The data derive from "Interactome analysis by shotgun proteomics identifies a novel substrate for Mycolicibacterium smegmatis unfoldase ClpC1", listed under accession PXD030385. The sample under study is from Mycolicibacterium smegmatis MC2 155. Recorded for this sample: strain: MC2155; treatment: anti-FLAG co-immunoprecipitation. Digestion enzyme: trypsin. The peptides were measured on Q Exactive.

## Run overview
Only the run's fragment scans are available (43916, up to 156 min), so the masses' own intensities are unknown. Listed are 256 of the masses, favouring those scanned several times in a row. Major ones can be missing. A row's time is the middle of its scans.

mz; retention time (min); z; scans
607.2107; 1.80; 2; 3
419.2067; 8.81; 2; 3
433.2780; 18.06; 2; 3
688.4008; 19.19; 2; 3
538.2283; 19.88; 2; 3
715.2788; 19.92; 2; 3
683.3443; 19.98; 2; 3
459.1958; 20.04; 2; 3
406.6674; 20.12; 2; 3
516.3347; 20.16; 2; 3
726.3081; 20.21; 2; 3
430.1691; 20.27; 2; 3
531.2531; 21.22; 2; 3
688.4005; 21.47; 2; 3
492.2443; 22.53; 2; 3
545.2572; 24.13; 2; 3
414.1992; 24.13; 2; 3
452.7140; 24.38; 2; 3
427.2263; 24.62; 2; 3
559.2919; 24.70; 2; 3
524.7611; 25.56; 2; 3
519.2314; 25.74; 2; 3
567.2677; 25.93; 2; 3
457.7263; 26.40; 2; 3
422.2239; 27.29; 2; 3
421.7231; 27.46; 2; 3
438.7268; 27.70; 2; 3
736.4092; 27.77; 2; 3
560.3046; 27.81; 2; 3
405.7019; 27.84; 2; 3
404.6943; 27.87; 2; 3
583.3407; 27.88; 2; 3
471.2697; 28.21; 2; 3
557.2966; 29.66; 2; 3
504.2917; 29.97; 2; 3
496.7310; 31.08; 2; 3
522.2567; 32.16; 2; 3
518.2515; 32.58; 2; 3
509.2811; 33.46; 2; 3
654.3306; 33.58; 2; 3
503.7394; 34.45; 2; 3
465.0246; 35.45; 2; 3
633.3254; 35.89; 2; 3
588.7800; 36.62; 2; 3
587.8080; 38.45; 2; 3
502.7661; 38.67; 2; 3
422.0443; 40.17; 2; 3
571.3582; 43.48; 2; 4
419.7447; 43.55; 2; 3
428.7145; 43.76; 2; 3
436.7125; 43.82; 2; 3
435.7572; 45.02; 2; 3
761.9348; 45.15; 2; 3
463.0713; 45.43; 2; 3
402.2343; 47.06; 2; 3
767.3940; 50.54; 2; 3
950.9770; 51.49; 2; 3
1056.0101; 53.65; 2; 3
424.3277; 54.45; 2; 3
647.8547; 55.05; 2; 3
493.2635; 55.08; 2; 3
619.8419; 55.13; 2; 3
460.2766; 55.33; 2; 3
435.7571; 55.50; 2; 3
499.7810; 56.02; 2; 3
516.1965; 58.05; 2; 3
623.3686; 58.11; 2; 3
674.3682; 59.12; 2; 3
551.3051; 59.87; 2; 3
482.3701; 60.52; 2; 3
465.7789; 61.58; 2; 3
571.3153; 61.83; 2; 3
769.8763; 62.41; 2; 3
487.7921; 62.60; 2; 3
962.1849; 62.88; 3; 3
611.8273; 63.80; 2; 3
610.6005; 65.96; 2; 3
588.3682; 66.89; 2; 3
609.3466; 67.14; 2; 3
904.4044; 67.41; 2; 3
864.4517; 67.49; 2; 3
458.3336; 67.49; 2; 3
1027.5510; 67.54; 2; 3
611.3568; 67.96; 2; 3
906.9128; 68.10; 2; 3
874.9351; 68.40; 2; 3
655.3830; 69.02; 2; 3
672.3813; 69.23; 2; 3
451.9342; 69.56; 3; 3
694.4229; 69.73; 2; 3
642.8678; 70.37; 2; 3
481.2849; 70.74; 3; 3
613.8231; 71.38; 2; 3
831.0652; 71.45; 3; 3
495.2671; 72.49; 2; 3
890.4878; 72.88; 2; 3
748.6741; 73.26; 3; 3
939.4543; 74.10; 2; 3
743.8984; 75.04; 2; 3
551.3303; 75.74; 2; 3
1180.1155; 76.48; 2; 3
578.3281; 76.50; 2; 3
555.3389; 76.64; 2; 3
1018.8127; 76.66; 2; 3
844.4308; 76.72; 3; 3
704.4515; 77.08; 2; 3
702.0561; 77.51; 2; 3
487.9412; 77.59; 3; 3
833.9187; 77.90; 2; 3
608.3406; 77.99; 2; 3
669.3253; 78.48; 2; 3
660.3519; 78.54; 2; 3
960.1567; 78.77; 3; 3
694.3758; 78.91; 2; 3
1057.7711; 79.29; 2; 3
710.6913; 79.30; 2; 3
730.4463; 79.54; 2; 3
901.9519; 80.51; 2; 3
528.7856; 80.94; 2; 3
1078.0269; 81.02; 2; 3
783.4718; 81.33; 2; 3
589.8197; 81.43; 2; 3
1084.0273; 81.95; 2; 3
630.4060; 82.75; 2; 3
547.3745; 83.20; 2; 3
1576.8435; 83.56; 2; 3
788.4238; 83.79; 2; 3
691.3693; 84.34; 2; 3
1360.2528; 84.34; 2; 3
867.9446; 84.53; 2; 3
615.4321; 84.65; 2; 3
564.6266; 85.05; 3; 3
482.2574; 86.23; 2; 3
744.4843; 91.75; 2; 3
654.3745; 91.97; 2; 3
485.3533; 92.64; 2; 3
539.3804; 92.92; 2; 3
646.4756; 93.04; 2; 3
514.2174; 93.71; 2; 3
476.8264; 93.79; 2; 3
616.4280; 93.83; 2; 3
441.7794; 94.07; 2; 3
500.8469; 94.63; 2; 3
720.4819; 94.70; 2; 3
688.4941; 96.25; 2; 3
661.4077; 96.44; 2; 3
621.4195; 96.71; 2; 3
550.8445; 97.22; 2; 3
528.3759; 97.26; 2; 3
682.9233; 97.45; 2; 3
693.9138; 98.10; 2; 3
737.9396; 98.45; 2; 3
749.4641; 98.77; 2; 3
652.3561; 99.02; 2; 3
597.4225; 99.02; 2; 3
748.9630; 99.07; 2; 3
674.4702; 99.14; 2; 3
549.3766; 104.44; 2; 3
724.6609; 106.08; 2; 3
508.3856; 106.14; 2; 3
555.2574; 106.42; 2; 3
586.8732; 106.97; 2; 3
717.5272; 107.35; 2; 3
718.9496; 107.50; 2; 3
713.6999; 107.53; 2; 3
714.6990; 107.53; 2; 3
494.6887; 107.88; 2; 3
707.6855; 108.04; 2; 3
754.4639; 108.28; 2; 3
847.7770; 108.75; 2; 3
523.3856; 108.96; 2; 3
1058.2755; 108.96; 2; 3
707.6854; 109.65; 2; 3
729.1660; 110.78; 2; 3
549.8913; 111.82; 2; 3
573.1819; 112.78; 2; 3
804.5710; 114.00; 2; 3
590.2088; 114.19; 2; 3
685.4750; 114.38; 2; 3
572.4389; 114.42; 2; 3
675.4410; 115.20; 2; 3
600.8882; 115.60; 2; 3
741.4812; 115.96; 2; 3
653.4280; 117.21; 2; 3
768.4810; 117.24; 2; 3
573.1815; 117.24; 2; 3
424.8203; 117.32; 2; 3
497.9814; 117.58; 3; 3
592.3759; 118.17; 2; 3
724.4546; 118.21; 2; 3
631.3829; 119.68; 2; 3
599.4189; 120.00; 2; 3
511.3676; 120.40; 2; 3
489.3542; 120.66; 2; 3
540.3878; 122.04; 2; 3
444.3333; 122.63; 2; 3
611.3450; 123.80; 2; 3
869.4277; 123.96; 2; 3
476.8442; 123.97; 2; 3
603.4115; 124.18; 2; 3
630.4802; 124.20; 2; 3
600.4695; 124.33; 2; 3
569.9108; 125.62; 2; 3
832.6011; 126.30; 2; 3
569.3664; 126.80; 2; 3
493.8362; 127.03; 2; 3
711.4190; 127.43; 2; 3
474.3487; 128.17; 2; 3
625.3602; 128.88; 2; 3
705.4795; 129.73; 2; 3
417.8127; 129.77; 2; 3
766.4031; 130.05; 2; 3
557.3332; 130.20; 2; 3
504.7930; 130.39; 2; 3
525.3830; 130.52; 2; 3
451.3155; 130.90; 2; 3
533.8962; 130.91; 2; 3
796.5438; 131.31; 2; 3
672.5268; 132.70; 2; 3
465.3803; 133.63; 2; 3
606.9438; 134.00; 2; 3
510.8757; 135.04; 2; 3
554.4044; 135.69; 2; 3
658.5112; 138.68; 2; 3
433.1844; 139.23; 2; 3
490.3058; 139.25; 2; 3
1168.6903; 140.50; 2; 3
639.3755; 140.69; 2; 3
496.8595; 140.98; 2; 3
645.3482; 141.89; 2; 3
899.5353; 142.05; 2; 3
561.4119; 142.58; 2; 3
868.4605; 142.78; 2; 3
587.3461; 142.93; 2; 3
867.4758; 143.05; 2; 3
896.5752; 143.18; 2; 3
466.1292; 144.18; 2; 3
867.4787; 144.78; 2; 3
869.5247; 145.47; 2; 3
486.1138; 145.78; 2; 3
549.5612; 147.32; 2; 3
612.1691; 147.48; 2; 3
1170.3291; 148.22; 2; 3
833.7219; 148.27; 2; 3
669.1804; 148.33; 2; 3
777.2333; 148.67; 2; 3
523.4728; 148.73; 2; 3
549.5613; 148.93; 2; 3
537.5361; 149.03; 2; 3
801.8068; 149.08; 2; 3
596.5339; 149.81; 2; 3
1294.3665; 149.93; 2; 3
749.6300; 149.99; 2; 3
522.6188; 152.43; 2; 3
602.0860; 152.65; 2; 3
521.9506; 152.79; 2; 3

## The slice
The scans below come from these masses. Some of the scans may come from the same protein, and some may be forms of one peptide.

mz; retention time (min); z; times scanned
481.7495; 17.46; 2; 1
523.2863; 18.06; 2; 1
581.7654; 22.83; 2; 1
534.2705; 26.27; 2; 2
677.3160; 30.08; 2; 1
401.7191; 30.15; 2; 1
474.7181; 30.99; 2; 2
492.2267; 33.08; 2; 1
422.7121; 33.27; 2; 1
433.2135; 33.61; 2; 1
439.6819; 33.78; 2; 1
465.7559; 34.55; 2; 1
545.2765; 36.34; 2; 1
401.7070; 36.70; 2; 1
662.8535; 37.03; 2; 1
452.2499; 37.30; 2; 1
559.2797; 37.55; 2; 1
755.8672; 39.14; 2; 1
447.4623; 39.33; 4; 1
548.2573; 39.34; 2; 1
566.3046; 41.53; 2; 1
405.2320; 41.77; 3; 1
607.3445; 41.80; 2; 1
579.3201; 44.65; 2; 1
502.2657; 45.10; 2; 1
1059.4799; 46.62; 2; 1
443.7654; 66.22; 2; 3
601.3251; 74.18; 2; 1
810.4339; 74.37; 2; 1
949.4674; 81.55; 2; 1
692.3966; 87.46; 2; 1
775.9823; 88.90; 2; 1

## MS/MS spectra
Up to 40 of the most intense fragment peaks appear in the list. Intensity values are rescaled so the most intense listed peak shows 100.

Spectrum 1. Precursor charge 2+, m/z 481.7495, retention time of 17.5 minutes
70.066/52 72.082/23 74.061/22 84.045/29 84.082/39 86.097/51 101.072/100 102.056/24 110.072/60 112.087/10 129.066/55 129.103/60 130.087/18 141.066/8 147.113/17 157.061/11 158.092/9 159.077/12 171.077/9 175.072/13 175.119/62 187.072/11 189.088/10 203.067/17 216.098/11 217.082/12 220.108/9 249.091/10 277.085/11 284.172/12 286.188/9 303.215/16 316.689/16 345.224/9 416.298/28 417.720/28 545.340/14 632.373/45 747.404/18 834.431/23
Peak identities: 84.045 immonium E-H2O, 84.082 immonium K-NH3, 86.097 immonium L/I, 101.072 a2+, 102.056 immonium E, 112.087 immonium R-NH3, 129.066 b2+, 141.066 internal AS-H2O, 158.092 y1-NH3+, 159.077 internal AS, 175.072 internal SD-CO, 175.119 y1+, 189.088 internal SE-CO, 203.067 internal SD, 216.098 b3+, 217.082 internal SE, 286.188 y2-NH3+, 303.215 y2+, 316.689 y5++, 416.298 y3+, 417.720 y7++, 545.340 y4+, 632.373 y5+, 747.404 y6+, 834.431 y7+
What it could be:
1. GASDSEIKR (0.99)
From: Chaperone protein DnaJ (dnaJ2, I7GCC0)

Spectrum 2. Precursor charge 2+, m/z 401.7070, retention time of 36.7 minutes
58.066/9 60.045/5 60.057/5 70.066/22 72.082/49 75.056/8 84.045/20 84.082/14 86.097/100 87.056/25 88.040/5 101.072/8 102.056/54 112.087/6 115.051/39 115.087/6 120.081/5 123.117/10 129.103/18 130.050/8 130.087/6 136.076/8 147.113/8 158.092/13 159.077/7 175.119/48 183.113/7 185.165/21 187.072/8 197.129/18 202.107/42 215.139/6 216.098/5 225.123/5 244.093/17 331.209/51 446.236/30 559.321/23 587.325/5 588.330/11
Peak identities: 72.082 immonium V, 84.045 immonium E-H2O, 86.097 immonium L/I, 87.056 a2+, 88.040 immonium D, 102.056 immonium E, 112.087 immonium R-NH3, 115.051 b2+, 158.092 y1-NH3+, 159.077 internal GE-CO, 175.119 y1+, 187.072 internal GE, 216.098 a3+, 244.093 b3+, 331.209 y3+, 446.236 y4+, 559.321 y5+
What it could be:
1. GGELDGVR (0.99)
From: Beta-lactamase (MSMEG_6575, A0R6J9)

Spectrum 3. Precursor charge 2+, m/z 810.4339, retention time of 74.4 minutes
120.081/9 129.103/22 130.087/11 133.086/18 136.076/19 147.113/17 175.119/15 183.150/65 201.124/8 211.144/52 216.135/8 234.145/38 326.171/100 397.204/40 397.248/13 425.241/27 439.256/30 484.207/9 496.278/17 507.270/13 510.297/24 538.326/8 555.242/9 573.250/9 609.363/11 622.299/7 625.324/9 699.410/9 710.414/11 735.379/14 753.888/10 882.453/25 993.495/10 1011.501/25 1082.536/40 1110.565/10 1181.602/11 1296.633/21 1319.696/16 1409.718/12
Peak identities: 129.103 y1-H2O+, 130.087 y1-NH3+, 136.076 immonium Y, 147.113 y1+, 183.150 a2+, 201.124 internal TV, 211.144 b2+, 216.135 y2-H2O+, 234.145 y2+, 326.171 internal PLD, 397.204 y3+, 425.241 internal PLDV, 439.256 b4+, 496.278 internal PLDVA, 510.297 y4+, 538.326 b5+, 609.363 b6+, 625.324 internal PLDVAE, 710.414 y6+, 753.888 y14++, 882.453 y8+, 993.495 b10-H2O+, 1011.501 b10+, 1082.536 y10+, 1110.565 b11+, 1181.602 y11+, 1296.633 y12+, 1409.718 y13+
What it could be:
1. IPLDVAEGDTVIYSK (0.99)
From: Co-chaperonin GroES (groES, A0QSS3)

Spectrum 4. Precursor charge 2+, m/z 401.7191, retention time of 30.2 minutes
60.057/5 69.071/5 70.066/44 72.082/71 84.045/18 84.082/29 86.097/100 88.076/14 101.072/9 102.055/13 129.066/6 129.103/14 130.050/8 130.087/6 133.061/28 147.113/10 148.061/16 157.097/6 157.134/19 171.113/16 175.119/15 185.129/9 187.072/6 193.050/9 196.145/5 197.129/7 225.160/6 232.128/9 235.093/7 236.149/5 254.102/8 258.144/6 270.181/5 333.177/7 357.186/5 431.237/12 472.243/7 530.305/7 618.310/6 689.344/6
Peak identities: 72.082 immonium V, 84.045 immonium E-H2O, 84.082 immonium K-NH3, 86.097 immonium L/I, 101.072 internal AG-CO, 102.055 immonium E, 129.066 internal AG, 129.103 y1-H2O+, 130.087 y1-NH3+, 147.113 y1+, 157.097 internal VG, 157.134 a2+, 185.129 b2+, 187.072 internal GE, 258.144 y2-H2O+, 333.177 y3+, 618.310 y6+, 689.344 y7+
What it could be:
1. IAGEVGEK (0.98)
From: ABC amino acid transporter, permease component (MSMEI_6142, I7GAJ0)

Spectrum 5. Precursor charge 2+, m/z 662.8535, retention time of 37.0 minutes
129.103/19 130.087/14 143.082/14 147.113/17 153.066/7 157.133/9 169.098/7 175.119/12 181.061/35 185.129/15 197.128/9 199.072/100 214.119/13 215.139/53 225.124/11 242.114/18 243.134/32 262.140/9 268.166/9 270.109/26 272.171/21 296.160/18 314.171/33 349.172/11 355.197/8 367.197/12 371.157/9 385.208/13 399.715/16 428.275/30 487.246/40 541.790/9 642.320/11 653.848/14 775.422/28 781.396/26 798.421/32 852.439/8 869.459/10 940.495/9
Peak identities: 143.082 internal AA, 157.133 internal LA-CO, 169.098 internal AP, 175.119 y1+, 185.129 internal LA, 214.119 internal AAA, 215.139 a2+, 225.124 b2-H2O+, 243.134 b2+, 272.171 y2+, 296.160 b3-H2O+, 314.171 b3+, 367.197 b4-H2O+, 371.157 internal PASD, 385.208 b4+, 399.715 y7++, 428.275 y3+, 541.790 y11++, 653.848 precursor-H2O++, 781.396 y7-NH3+, 798.421 y7+, 852.439 y8-NH3+, 869.459 y8+, 940.495 y9+
What it could be:
1. ELAAAAPASDRPR (0.99)
From: Small ribosomal subunit protein uS3 (rpsC, A0QSD7)

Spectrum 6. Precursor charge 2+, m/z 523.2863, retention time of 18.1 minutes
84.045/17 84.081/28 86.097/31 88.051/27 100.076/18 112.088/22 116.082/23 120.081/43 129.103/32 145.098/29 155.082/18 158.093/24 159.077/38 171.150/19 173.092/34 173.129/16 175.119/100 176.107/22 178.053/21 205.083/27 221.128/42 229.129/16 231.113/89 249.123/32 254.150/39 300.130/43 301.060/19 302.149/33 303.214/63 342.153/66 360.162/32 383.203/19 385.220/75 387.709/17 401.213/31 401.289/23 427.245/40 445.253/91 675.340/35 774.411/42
Peak identities: 84.045 immonium E-H2O, 84.081 immonium K-NH3, 112.088 immonium R-NH3, 145.098 a2+, 155.082 b2-H2O+, 158.093 y1-NH3+, 173.092 b2+, 175.119 y1+, 254.150 b3-H2O+, 303.214 y2+, 387.709 y6++, 401.213 y3-NH3+, 675.340 y5+, 774.411 y6+
What it could be:
1. ATVVEQDKR (0.99)
From: Tripeptidyl-peptidase B Serine peptidase MEROPS family S33 (MSMEI_4195, I7G4U3)

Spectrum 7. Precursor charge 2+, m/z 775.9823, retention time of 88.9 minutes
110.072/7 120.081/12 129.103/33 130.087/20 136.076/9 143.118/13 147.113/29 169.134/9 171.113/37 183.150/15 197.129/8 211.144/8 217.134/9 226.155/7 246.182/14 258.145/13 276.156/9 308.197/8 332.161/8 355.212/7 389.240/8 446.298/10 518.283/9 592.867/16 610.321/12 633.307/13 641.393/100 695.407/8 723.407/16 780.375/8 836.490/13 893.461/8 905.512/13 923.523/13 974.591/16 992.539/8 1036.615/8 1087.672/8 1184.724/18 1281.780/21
Peak identities: 129.103 y1-H2O+, 130.087 y1-NH3+, 143.118 a2+, 147.113 y1+, 169.134 internal VP-CO, 171.113 b2+, 183.150 internal PL-CO, 197.129 internal VP, 211.144 internal PL, 246.182 y2+, 308.197 internal PPL, 446.298 y4+, 592.867 y11++, 610.321 internal PPLSNT, 641.393 y12++, 974.591 y9+, 1087.672 y10+, 1184.724 y11+, 1281.780 y12+
What it could be:
1. VAVPPLSNTLISLVK (0.99)
From: ABC amino acid transporter, permease component (MSMEI_6142, I7GAJ0)
Probably co-isolated: KPFSVVLFDEIEK, 2+, precursor 775.93. Ions: 226.155 b2+, 276.156 y2+, 389.240 y3+, 518.283 y4+, 633.307 y5+, 780.375 y6+, 893.461 y7+

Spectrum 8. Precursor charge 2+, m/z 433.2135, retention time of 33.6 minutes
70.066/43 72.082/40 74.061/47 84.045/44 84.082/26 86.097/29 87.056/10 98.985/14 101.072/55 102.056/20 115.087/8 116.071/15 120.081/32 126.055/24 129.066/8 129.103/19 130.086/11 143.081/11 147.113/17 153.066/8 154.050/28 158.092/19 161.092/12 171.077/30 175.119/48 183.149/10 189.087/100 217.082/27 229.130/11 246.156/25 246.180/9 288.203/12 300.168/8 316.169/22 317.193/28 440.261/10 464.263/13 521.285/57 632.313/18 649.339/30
Peak identities: 84.045 immonium E-H2O, 101.072 immonium Q, 102.056 immonium E, 115.087 internal AA-CO, 120.081 immonium F, 143.081 internal AA, 158.092 y1-NH3+, 175.119 y1+, 189.087 a2+, 217.082 b2+, 229.130 y2-NH3+, 246.156 y2+, 300.168 y3-NH3+, 317.193 y3+, 464.263 y4+, 521.285 y5+, 632.313 y6-NH3+, 649.339 y6+
What it could be:
1. SEQGFAAR (0.99)
From: ABC amino acid transporter, permease component (MSMEI_6142, I7GAJ0)

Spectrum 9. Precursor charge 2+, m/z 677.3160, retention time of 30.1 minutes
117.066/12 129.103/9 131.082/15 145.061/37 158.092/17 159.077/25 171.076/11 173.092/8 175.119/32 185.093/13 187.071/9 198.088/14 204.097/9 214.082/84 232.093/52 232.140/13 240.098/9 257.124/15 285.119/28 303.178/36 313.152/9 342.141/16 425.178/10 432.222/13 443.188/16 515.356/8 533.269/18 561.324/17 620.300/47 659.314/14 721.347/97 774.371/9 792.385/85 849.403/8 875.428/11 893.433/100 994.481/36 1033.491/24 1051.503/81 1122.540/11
Peak identities: 117.066 a2+, 131.082 internal SA-CO, 145.061 b2+, 158.092 y1-NH3+, 159.077 internal SA, 173.092 internal TA, 175.119 y1+, 204.097 a3+, 214.082 b3-H2O+, 232.093 b3+, 232.140 y2+, 285.119 b4-H2O+, 303.178 y3+, 342.141 b5-H2O+, 432.222 y4+, 443.188 b6-H2O+, 533.269 y5+, 620.300 y6+, 721.347 y7+, 774.371 y8-H2O+, 792.385 y8+, 875.428 y9-H2O+, 893.433 y9+, 994.481 y10+, 1033.491 y11-H2O+, 1051.503 y11+, 1122.540 y12+
What it could be:
1. SGSAGTTATSTEAGR (0.99)
From: Small ribosomal subunit protein uS3 (rpsC, A0QSD7)

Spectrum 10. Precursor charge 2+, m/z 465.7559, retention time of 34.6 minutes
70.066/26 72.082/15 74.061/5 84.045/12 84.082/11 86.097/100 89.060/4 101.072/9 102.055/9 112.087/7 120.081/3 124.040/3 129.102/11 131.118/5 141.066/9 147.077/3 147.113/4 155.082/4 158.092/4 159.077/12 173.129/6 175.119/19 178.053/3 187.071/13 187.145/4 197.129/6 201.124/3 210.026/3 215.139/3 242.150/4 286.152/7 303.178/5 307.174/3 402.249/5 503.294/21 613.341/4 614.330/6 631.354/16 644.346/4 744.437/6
Peak identities: 72.082 immonium V, 74.061 immonium T, 84.045 immonium E-H2O, 86.097 immonium L/I, 101.072 immonium Q, 102.055 immonium E, 112.087 immonium R-NH3, 158.092 y1-NH3+, 159.077 a2+, 173.129 internal TV-CO, 175.119 y1+, 187.071 b2+, 201.124 internal TV, 242.150 internal IQ, 286.152 y2-NH3+, 303.178 y2+, 307.174 y5-H2O++, 402.249 y3+, 503.294 y4+, 613.341 y5-H2O+, 614.330 y5-NH3+, 631.354 y5+, 744.437 y6+
What it could be:
1. GEIQTVQR (0.99)
From: Chaperone protein DnaJ (dnaJ2, I7GCC0)

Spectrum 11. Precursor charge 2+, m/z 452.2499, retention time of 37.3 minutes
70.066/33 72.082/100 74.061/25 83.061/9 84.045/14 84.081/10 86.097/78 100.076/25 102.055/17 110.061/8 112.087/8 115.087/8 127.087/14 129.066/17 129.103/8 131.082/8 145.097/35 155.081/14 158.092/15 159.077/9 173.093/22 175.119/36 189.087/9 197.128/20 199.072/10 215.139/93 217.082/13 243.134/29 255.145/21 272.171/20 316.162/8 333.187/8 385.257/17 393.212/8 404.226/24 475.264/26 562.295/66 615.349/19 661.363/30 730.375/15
Peak identities: 72.082 immonium V, 74.061 immonium T, 84.045 immonium E-H2O, 86.097 immonium L/I, 102.055 a1+, 112.087 immonium R-NH3, 131.082 internal SA-CO, 145.097 internal AT-CO, 155.081 internal AT-H2O, 158.092 y1-NH3+, 159.077 internal SA, 173.093 internal AT, 175.119 y1+, 215.139 a2+, 243.134 b2+, 316.162 y3-NH3+, 333.187 y3+, 404.226 y4+, 475.264 y5+, 562.295 y6+, 661.363 y7+
What it could be:
1. EIVSAATGR (0.99)
From: Beta-lactamase (MSMEG_6575, A0R6J9)

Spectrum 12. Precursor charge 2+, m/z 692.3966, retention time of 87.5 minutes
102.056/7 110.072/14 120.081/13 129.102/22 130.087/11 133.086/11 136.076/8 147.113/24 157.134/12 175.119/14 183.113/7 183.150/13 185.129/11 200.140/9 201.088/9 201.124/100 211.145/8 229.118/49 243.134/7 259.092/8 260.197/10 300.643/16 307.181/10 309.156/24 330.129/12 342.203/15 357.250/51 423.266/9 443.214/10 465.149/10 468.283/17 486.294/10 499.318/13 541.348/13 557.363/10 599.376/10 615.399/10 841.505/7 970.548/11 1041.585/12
Peak identities: 102.056 immonium E, 129.102 y1-H2O+, 130.087 y1-NH3+, 147.113 y1+, 157.134 internal LA-CO, 183.150 internal PL-CO, 185.129 internal LA, 201.088 internal AE, 201.124 a2+, 211.145 internal PL, 229.118 b2+, 243.134 internal EI, 259.092 internal EE, 260.197 y2+, 330.129 internal AEE, 342.203 b3+, 357.250 y3+, 443.214 internal LAEE, 468.283 y4-H2O+, 486.294 y4+, 599.376 y5+, 841.505 y7+, 970.548 y8+, 1041.585 y9+
What it could be:
1. DILAEEILEPLK at M+1 (0.99)
From: Beta-lactamase (MSMEG_6575, A0R6J9)

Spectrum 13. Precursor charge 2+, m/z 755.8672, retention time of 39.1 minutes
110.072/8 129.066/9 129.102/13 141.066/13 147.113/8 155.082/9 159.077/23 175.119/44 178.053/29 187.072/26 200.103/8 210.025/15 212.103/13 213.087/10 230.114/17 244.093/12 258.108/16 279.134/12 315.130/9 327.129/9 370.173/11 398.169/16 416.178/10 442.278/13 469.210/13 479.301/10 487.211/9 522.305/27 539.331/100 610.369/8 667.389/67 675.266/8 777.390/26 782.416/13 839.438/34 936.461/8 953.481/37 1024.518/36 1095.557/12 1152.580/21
Peak identities: 129.066 internal GA, 159.077 a2+, 175.119 y1+, 187.072 b2+, 200.103 internal GAA, 230.114 a3+, 244.093 internal DGA, 258.108 b3+, 398.169 b5-H2O+, 416.178 b5+, 442.278 y4+, 469.210 b6-H2O+, 487.211 b6+, 522.305 y5-NH3+, 539.331 y5+, 610.369 y6+, 667.389 y7+, 782.416 y8+, 839.438 y9+, 936.461 y10-NH3+, 953.481 y10+, 1024.518 y11+, 1095.557 y12+, 1152.580 y13+
What it could be:
1. ADATGAANGDGAPPAVR (0.99)
From: ABC amino acid transporter, permease component (MSMEI_6142, I7GAJ0)

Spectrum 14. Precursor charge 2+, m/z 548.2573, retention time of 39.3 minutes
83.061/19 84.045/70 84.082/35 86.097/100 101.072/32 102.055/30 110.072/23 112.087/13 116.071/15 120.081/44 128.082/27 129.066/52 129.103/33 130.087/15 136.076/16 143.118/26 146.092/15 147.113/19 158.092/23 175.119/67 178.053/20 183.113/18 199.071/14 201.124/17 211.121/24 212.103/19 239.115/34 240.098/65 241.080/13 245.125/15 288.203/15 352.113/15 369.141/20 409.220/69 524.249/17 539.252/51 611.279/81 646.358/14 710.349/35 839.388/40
Peak identities: 84.045 immonium E-H2O, 101.072 a1+, 102.055 immonium E, 112.087 immonium R-NH3, 120.081 immonium F, 158.092 y1-NH3+, 175.119 y1+, 239.115 b2-H2O+, 240.098 b2-NH3+, 245.125 y2-NH3+, 369.141 b3-NH3+, 409.220 y3+, 524.249 y4+, 539.252 precursor-H2O++, 611.279 y5+, 710.349 y6+, 839.388 y7+
What it could be:
1. QQEVSDFSR (0.99)
From: Replicative DNA helicase (dnaB, I7FPC4)

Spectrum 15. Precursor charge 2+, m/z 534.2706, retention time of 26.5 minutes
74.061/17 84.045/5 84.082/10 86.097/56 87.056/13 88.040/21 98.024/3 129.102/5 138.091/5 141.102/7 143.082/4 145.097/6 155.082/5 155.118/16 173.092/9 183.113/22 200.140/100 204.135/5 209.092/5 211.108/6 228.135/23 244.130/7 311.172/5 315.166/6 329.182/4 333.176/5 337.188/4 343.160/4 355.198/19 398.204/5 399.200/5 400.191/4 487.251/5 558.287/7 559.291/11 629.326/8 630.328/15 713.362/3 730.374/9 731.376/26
Peak identities: none made
What it could be: unassigned

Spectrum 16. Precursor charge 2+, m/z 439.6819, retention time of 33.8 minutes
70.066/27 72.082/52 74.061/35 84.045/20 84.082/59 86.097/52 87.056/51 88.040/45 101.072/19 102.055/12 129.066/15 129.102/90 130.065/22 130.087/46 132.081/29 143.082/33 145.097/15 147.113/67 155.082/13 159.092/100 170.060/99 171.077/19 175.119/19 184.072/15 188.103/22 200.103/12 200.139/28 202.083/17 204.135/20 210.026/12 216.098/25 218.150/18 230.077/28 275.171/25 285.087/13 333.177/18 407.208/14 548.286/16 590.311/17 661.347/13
Peak identities: 84.045 immonium E-H2O, 84.082 immonium K-NH3, 88.040 immonium D, 102.055 immonium E, 129.102 y1-H2O+, 130.087 y1-NH3+, 147.113 y1+, 159.092 immonium W, 333.177 y3+
What it could be:
1. WDEDGEK (0.90)
From: Co-chaperonin GroES (groES, A0QSS3)

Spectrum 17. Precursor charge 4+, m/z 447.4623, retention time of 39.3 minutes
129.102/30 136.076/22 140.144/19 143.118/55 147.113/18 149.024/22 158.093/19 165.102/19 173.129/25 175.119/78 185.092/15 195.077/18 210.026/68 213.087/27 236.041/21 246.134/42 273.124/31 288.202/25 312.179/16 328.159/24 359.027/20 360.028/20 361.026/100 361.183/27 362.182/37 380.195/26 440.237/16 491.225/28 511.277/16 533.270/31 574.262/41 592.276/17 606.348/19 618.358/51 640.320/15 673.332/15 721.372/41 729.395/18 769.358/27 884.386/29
Peak identities: 158.093 y1-NH3+, 175.119 y1+, 312.179 y2+, 362.182 b3-H2O+, 380.195 b3+, 440.237 y3+, 491.225 y8++, 511.277 y4+, 574.262 b5-H2O+, 592.276 b5+, 640.320 y5+, 673.332 b6-H2O+, 769.358 y6+, 884.386 y7+
What it could be:
1. ELHPDVNPDEEAQHR at M+1 (0.99)
From: Chaperone protein DnaJ (dnaJ2, I7GCC0)

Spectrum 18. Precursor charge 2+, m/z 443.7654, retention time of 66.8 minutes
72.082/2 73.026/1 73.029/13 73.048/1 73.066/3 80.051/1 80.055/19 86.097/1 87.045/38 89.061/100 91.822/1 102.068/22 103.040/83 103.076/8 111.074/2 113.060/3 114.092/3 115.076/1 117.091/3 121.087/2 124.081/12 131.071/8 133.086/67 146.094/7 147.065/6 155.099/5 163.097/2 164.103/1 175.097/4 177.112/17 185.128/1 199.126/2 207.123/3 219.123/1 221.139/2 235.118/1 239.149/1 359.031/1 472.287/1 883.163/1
Peak identities: none made
What it could be: unassigned

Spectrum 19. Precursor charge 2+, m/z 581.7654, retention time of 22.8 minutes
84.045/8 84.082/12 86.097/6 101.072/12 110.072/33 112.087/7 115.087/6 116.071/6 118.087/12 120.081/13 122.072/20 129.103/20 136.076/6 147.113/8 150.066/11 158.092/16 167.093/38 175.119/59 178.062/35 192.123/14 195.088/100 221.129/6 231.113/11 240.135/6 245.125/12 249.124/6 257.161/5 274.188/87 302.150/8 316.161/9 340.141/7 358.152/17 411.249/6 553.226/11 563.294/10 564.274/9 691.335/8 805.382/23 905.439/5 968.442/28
Peak identities: 110.072 immonium H, 112.087 immonium R-NH3, 136.076 immonium Y, 158.092 y1-NH3+, 167.093 a2+, 175.119 y1+, 195.088 b2+, 257.161 y2-NH3+, 274.188 y2+, 340.141 b3-H2O+, 358.152 b3+, 691.335 y6+, 805.382 y7+, 968.442 y8+
What it could be:
1. GHYNNSTDVR (0.99)
From: Tripeptidyl-peptidase B Serine peptidase MEROPS family S33 (MSMEI_4195, I7G4U3)

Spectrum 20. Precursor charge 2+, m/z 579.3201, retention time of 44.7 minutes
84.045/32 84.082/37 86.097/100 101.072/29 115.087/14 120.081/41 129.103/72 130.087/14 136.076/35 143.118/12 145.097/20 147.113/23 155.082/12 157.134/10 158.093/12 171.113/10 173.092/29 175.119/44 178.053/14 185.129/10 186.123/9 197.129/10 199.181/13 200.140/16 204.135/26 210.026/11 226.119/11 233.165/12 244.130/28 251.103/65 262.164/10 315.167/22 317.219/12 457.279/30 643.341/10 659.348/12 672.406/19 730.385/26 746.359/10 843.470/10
Peak identities: 84.045 immonium Q-NH3, 86.097 immonium L/I, 101.072 immonium Q, 145.097 a2+, 155.082 b2-H2O+, 158.093 y1-NH3+, 173.092 b2+, 175.119 y1+, 226.119 b3-H2O+, 244.130 b3+, 315.167 b4+, 659.348 y6+, 730.385 y7+, 843.470 y8+
What it could be:
1. TAAAIAAGQLDR (0.99)
From: histidine kinase (phoR, I7G934)

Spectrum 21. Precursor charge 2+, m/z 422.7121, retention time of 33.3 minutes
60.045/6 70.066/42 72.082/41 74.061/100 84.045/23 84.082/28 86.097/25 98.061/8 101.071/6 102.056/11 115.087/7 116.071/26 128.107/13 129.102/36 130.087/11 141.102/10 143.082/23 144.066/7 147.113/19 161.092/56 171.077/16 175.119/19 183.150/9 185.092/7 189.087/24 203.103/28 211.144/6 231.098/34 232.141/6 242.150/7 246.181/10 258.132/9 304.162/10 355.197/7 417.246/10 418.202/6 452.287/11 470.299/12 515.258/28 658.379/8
Peak identities: 70.066 immonium P, 72.082 immonium V, 74.061 a1+, 84.045 immonium E-H2O, 102.056 immonium E, 175.119 y1+, 203.103 a2+, 231.098 b2+, 232.141 y2+, 258.132 y5++, 418.202 y4+, 515.258 y5+
What it could be:
1. TEVPGEGR (0.99)
From: Pyrrolo-quinoline quinone repeat domain-containing protein (MSMEI_1604, I7FYI9)

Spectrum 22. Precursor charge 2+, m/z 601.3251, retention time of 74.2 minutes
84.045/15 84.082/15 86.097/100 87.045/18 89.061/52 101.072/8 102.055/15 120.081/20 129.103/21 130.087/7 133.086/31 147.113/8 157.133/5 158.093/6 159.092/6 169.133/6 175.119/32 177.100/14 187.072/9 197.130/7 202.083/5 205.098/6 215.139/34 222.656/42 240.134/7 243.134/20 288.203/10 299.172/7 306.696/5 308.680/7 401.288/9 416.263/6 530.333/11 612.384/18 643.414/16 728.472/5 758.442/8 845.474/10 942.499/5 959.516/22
Peak identities: 84.045 immonium E-H2O, 86.097 immonium L/I, 102.055 immonium E, 158.093 y1-NH3+, 175.119 y1+, 202.083 internal NS, 215.139 a2+, 243.134 b2+, 288.203 y2+, 401.288 y3+, 530.333 y4+, 643.414 y5+, 758.442 y6+, 845.474 y7+, 942.499 y8-NH3+, 959.516 y8+
What it could be:
1. LENSDIELLR (0.99)
From: Chaperone protein DnaJ (dnaJ2, I7GCC0)

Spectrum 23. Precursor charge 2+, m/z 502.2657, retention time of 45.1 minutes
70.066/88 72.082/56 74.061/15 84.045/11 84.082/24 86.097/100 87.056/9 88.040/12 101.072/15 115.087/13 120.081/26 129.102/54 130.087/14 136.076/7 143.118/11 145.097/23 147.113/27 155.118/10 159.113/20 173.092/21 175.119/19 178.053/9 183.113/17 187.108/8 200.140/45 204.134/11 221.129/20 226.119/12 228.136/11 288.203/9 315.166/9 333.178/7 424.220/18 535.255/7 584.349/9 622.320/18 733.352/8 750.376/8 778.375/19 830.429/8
Peak identities: 70.066 immonium P, 72.082 immonium V, 84.045 immonium Q-NH3, 84.082 immonium K-NH3, 87.056 immonium N, 88.040 immonium D, 101.072 immonium Q, 120.081 immonium F, 129.102 a2+, 130.087 y1-NH3+, 147.113 y1+, 424.220 y7++, 622.320 y5+, 733.352 y6-NH3+, 750.376 y6+
What it could be:
1. GVPQFDNVK (0.99)
From: Glycosyl transferase (MSMEG_0392, A0QPG7)

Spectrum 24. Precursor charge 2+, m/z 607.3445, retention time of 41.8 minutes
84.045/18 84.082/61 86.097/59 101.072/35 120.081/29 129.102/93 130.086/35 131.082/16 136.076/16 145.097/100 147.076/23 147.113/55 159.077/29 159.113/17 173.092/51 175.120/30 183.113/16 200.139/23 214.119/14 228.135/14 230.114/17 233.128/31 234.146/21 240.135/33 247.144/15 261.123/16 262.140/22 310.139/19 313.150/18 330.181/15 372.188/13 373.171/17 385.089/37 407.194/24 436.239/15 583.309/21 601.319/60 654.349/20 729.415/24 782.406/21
Peak identities: 84.045 immonium E-H2O, 84.082 immonium K-NH3, 86.097 immonium L/I, 129.102 y1-H2O+, 130.086 y1-NH3+, 131.082 a2+, 147.113 y1+, 159.077 b2+, 240.135 b3-H2O+, 262.140 y2+, 372.188 b4+, 373.171 y3-H2O+, 583.309 y5-H2O+, 601.319 y5+, 729.415 y6+
What it could be:
1. ASVNIKPLEDK (0.99)
From: Co-chaperonin GroES (groES, A0QSS3)
Probably co-isolated: TAGTVQAFTTSK, 2+, precursor 606.32. Ions: 173.092 b2+, 230.114 b3+, 234.146 y2+, 436.239 y4+, 654.349 y6+, 782.406 y7+

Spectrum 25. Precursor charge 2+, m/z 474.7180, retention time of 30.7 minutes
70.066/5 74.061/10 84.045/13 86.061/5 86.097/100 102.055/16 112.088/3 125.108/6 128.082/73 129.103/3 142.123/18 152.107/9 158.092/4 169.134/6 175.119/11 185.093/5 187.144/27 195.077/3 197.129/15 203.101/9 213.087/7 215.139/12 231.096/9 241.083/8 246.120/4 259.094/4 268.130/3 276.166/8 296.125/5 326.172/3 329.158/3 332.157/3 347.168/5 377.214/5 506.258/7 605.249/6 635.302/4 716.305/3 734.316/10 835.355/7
Peak identities: none made
What it could be: unknown

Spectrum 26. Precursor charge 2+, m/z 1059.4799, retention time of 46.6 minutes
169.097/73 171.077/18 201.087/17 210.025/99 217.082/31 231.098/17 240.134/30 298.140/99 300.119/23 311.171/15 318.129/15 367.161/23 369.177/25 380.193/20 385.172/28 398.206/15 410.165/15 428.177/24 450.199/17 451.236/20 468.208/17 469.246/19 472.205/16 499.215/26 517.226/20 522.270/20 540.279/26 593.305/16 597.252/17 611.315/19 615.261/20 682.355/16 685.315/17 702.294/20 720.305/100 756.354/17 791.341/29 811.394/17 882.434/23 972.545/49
Peak identities: 217.082 y2-H2O+, 240.134 internal APA, 298.140 internal EAP, 311.171 internal APAA, 318.129 y3-H2O+, 369.177 internal AEAP, 385.172 internal PAES, 398.206 internal PAAGT, 428.177 b5-H2O+, 499.215 b6-H2O+, 517.226 b6+, 615.261 internal PAESTE, 685.315 b8+, 702.294 y7-H2O+, 720.305 y7+, 756.354 b9+, 791.341 y8+
What it could be:
1. AATSDAPAAGTAAAAEAPAESTES (0.60)
From: Small ribosomal subunit protein uS3 (rpsC, A0QSD7), if the peptide is right

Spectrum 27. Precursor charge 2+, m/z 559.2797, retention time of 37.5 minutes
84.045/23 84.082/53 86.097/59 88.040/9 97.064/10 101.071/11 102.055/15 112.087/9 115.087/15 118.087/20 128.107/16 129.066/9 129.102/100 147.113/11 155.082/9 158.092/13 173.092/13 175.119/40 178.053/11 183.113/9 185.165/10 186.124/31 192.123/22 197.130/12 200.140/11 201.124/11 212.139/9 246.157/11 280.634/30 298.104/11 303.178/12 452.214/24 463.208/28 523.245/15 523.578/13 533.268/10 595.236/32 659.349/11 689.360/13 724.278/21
Peak identities: 84.045 immonium E-H2O, 84.082 immonium K-NH3, 86.097 immonium L/I, 88.040 immonium D, 102.055 a1+, 129.102 y1-H2O+, 147.113 y1+, 173.092 a2+, 186.124 y2-H2O+, 298.104 b3-H2O+, 533.268 y6+, 689.360 y8+
What it could be:
1. EADLGVASGNGK (0.90)
From: 4-hydroxy-3-methylbut-2-en-1-yl diphosphate synthase (flavodoxin) (ispG, I7G6W8)

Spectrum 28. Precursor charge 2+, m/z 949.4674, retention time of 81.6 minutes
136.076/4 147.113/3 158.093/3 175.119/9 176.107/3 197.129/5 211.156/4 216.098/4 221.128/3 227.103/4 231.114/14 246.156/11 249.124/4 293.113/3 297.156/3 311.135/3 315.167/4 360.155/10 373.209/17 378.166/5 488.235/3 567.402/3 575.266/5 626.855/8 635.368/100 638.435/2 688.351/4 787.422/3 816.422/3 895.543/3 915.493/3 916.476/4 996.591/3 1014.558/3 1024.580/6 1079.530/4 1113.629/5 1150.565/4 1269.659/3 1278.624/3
Peak identities: 136.076 immonium Y, 147.113 y1+, 221.128 a2+, 231.114 b2-H2O+, 249.124 b2+, 360.155 b3-H2O+, 373.209 y3+, 378.166 b3+, 488.235 y4+, 575.266 y5+, 688.351 y6+, 787.422 y7+, 1079.530 y9+, 1150.565 y10+, 1278.624 y11+
What it could be:
1. FTEIQQAYEVLSDPEK at M+1 (0.99)
From: Chaperone protein DnaJ (dnaJ2, I7GCC0)

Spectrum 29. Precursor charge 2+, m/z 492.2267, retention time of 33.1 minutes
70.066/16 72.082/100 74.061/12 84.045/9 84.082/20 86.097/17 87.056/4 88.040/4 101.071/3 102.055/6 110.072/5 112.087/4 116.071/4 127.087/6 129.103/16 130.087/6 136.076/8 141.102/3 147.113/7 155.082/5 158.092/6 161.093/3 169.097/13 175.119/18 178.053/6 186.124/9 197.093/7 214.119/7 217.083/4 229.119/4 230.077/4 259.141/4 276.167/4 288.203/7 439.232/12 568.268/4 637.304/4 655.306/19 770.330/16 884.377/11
Peak identities: 72.082 immonium V, 74.061 immonium T, 84.045 immonium E-H2O, 87.056 immonium N, 88.040 immonium D, 102.055 immonium E, 112.087 immonium R-NH3, 136.076 immonium Y, 158.092 y1-NH3+, 175.119 y1+, 186.124 a2+, 197.093 b2-NH3+, 214.119 b2+, 217.083 internal SE, 230.077 internal ND, 259.141 y2-NH3+, 276.167 y2+, 439.232 y3+, 568.268 y4+, 655.306 y5+, 770.330 y6+, 884.377 y7+
What it could be:
1. VNDSEYTR (0.99)
From: Beta-lactamase (MSMEG_6575, A0R6J9)

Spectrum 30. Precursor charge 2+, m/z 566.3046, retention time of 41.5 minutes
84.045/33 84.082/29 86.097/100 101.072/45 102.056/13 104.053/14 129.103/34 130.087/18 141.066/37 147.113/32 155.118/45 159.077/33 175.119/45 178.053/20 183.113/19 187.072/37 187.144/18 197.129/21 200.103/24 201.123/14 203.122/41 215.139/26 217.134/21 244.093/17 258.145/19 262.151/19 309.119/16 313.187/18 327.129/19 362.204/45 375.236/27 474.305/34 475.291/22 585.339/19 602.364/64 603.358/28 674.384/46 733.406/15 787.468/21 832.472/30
Peak identities: 84.045 immonium Q-NH3, 84.082 immonium K-NH3, 86.097 immonium L/I, 101.072 immonium Q, 129.103 y1-H2O+, 130.087 y1-NH3+, 147.113 y1+, 159.077 a2+, 187.072 b2+, 244.093 b3+, 258.145 y2-NH3+, 313.187 internal LAQ, 327.129 b4-H2O+, 362.204 y3+, 475.291 y4+, 585.339 y5-H2O+, 674.384 y6+, 787.468 y7+
What it could be:
1. ADGTLAQISQK (0.99)
From: ABC amino acid transporter, permease component (MSMEI_6142, I7GAJ0)

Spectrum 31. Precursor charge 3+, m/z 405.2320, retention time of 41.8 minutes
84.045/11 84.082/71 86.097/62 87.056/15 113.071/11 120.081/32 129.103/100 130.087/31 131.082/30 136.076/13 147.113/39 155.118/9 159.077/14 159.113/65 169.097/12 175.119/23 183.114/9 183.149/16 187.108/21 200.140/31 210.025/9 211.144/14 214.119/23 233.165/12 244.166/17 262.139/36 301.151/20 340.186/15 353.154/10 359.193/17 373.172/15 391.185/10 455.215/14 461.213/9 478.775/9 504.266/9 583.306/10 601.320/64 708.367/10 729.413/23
The same neutral mass as scan 24, in a different charge state and at about the same time. Recurring here: that scan's b2+, y1+, y2+, y5+ and y6+.
Peak identities: 84.045 immonium E-H2O, 84.082 immonium K-NH3, 86.097 immonium L/I, 87.056 immonium N, 129.103 y1-H2O+, 130.087 y1-NH3+, 131.082 a2+, 147.113 y1+, 159.077 b2+, 262.139 y2+, 301.151 internal SVN, 340.186 internal PLE, 373.172 y3-H2O+, 391.185 y3+, 455.215 internal PLED, 478.775 y8++, 504.266 y4+, 583.306 y5-H2O+, 601.320 y5+, 729.413 y6+
What it could be:
1. ASVNIKPLEDK (0.99)
From: Co-chaperonin GroES (groES, A0QSS3)

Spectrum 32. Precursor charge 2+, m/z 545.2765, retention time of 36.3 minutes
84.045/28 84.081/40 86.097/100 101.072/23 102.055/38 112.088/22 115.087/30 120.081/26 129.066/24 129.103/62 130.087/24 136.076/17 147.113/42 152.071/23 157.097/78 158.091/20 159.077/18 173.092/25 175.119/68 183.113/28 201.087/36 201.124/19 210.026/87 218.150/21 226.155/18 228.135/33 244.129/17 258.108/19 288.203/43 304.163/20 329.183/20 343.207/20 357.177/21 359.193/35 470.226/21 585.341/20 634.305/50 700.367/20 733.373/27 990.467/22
Peak identities: 84.045 immonium E-H2O, 84.081 immonium K-NH3, 102.055 immonium E, 129.103 a2+, 130.087 y1-NH3+, 147.113 y1+, 157.097 b2+, 201.124 y2-NH3+, 218.150 y2+, 228.135 b3+, 258.108 internal GAE, 329.183 y3-H2O+, 357.177 b4+, 634.305 y6+, 733.373 y7+, 990.467 y10+
What it could be:
1. VGAEVSAEEAK (0.99)
From: Endoribonuclease L-PSP family (MSMEI_6031, I7FUB6)

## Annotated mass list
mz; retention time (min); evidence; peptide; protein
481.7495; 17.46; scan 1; GASDSEIKR; dnaJ2
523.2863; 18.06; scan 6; ATVVEQDKR; Tripeptidyl-peptidase B Serine peptidase MEROPS family S33 (I7G4U3)
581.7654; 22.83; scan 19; GHYNNSTDVR; Tripeptidyl-peptidase B Serine peptidase MEROPS family S33 (I7G4U3)
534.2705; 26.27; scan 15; no label; -
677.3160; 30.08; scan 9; SGSAGTTATSTEAGR; rpsC
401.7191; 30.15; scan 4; IAGEVGEK; ABC amino acid transporter, permease component (I7GAJ0)
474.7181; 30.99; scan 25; no label; -
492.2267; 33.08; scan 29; VNDSEYTR; Beta-lactamase (A0R6J9)
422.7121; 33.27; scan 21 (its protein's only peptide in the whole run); TEVPGEGR; Pyrrolo-quinoline quinone repeat domain-containing protein (I7FYI9) (rests on one peptide)
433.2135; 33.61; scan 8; SEQGFAAR; ABC amino acid transporter, permease component (I7GAJ0)
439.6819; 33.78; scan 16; WDEDGEK; groES
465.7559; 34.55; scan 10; GEIQTVQR; dnaJ2
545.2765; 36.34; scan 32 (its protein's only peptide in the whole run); VGAEVSAEEAK; Endoribonuclease L-PSP family (I7FUB6) (rests on one peptide)
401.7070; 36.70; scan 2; GGELDGVR; Beta-lactamase (A0R6J9)
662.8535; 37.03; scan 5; ELAAAAPASDRPR; rpsC
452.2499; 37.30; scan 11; EIVSAATGR; Beta-lactamase (A0R6J9)
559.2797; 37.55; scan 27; EADLGVASGNGK; ispG
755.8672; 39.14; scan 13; ADATGAANGDGAPPAVR; ABC amino acid transporter, permease component (I7GAJ0)
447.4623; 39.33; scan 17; ELHPDVNPDEEAQHR at M+1; dnaJ2
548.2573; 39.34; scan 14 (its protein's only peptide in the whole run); QQEVSDFSR; dnaB (rests on one peptide)
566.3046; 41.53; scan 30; ADGTLAQISQK; ABC amino acid transporter, permease component (I7GAJ0)
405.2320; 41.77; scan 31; ASVNIKPLEDK; groES
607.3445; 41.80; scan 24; ASVNIKPLEDK; groES
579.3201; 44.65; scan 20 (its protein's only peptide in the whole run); TAAAIAAGQLDR; phoR (rests on one peptide)
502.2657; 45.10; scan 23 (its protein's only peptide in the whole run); GVPQFDNVK; Glycosyl transferase (A0QPG7) (rests on one peptide)
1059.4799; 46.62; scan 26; AATSDAPAAGTAAAAEAPAESTES (uncertain); rpsC, if the peptide is right
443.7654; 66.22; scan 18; no label; -
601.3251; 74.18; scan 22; LENSDIELLR; dnaJ2
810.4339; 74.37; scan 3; IPLDVAEGDTVIYSK; groES
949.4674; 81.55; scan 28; FTEIQQAYEVLSDPEK at M+1; dnaJ2
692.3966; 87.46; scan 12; DILAEEILEPLK at M+1; Beta-lactamase (A0R6J9)
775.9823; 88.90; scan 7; VAVPPLSNTLISLVK; ABC amino acid transporter, permease component (I7GAJ0)

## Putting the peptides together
- Scans 1, 10, 17, 22 and 28: 5 peptides of Chaperone protein DnaJ (dnaJ2, I7GCC0). These scans cover residues 14-22, 30-60, 165-172 and 335-344 of its 381 residues.
- Scans 2, 11, 12 and 29: 4 peptides of Beta-lactamase (MSMEG_6575, A0R6J9). These scans cover residues 159-166, 195-203, 207-218 and 299-306 of its 409 residues.
- Scans 3, 16, 24 and 31: 3 peptides of Co-chaperonin GroES (groES, A0QSS3). These scans cover residues 2-12, 51-57 and 59-73 of its 100 residues.
- Scans 4, 7, 8, 13 and 30: 5 peptides of ABC amino acid transporter, permease component (MSMEI_6142, I7GAJ0). These scans cover residues 209-224, 242-252, 256-272 and 415-429 of its 491 residues.
- Scans 5 and 9: 2 peptides of Small ribosomal subunit protein uS3 (rpsC, A0QSD7). These scans cover residues 213-225 and 237-251 of its 275 residues. Scan 26 may belong here too.
- Scans 6 and 19: 2 peptides of Tripeptidyl-peptidase B Serine peptidase MEROPS family S33 (MSMEI_4195, I7G4U3). These scans cover residues 369-378 and 393-401 of its 510 residues.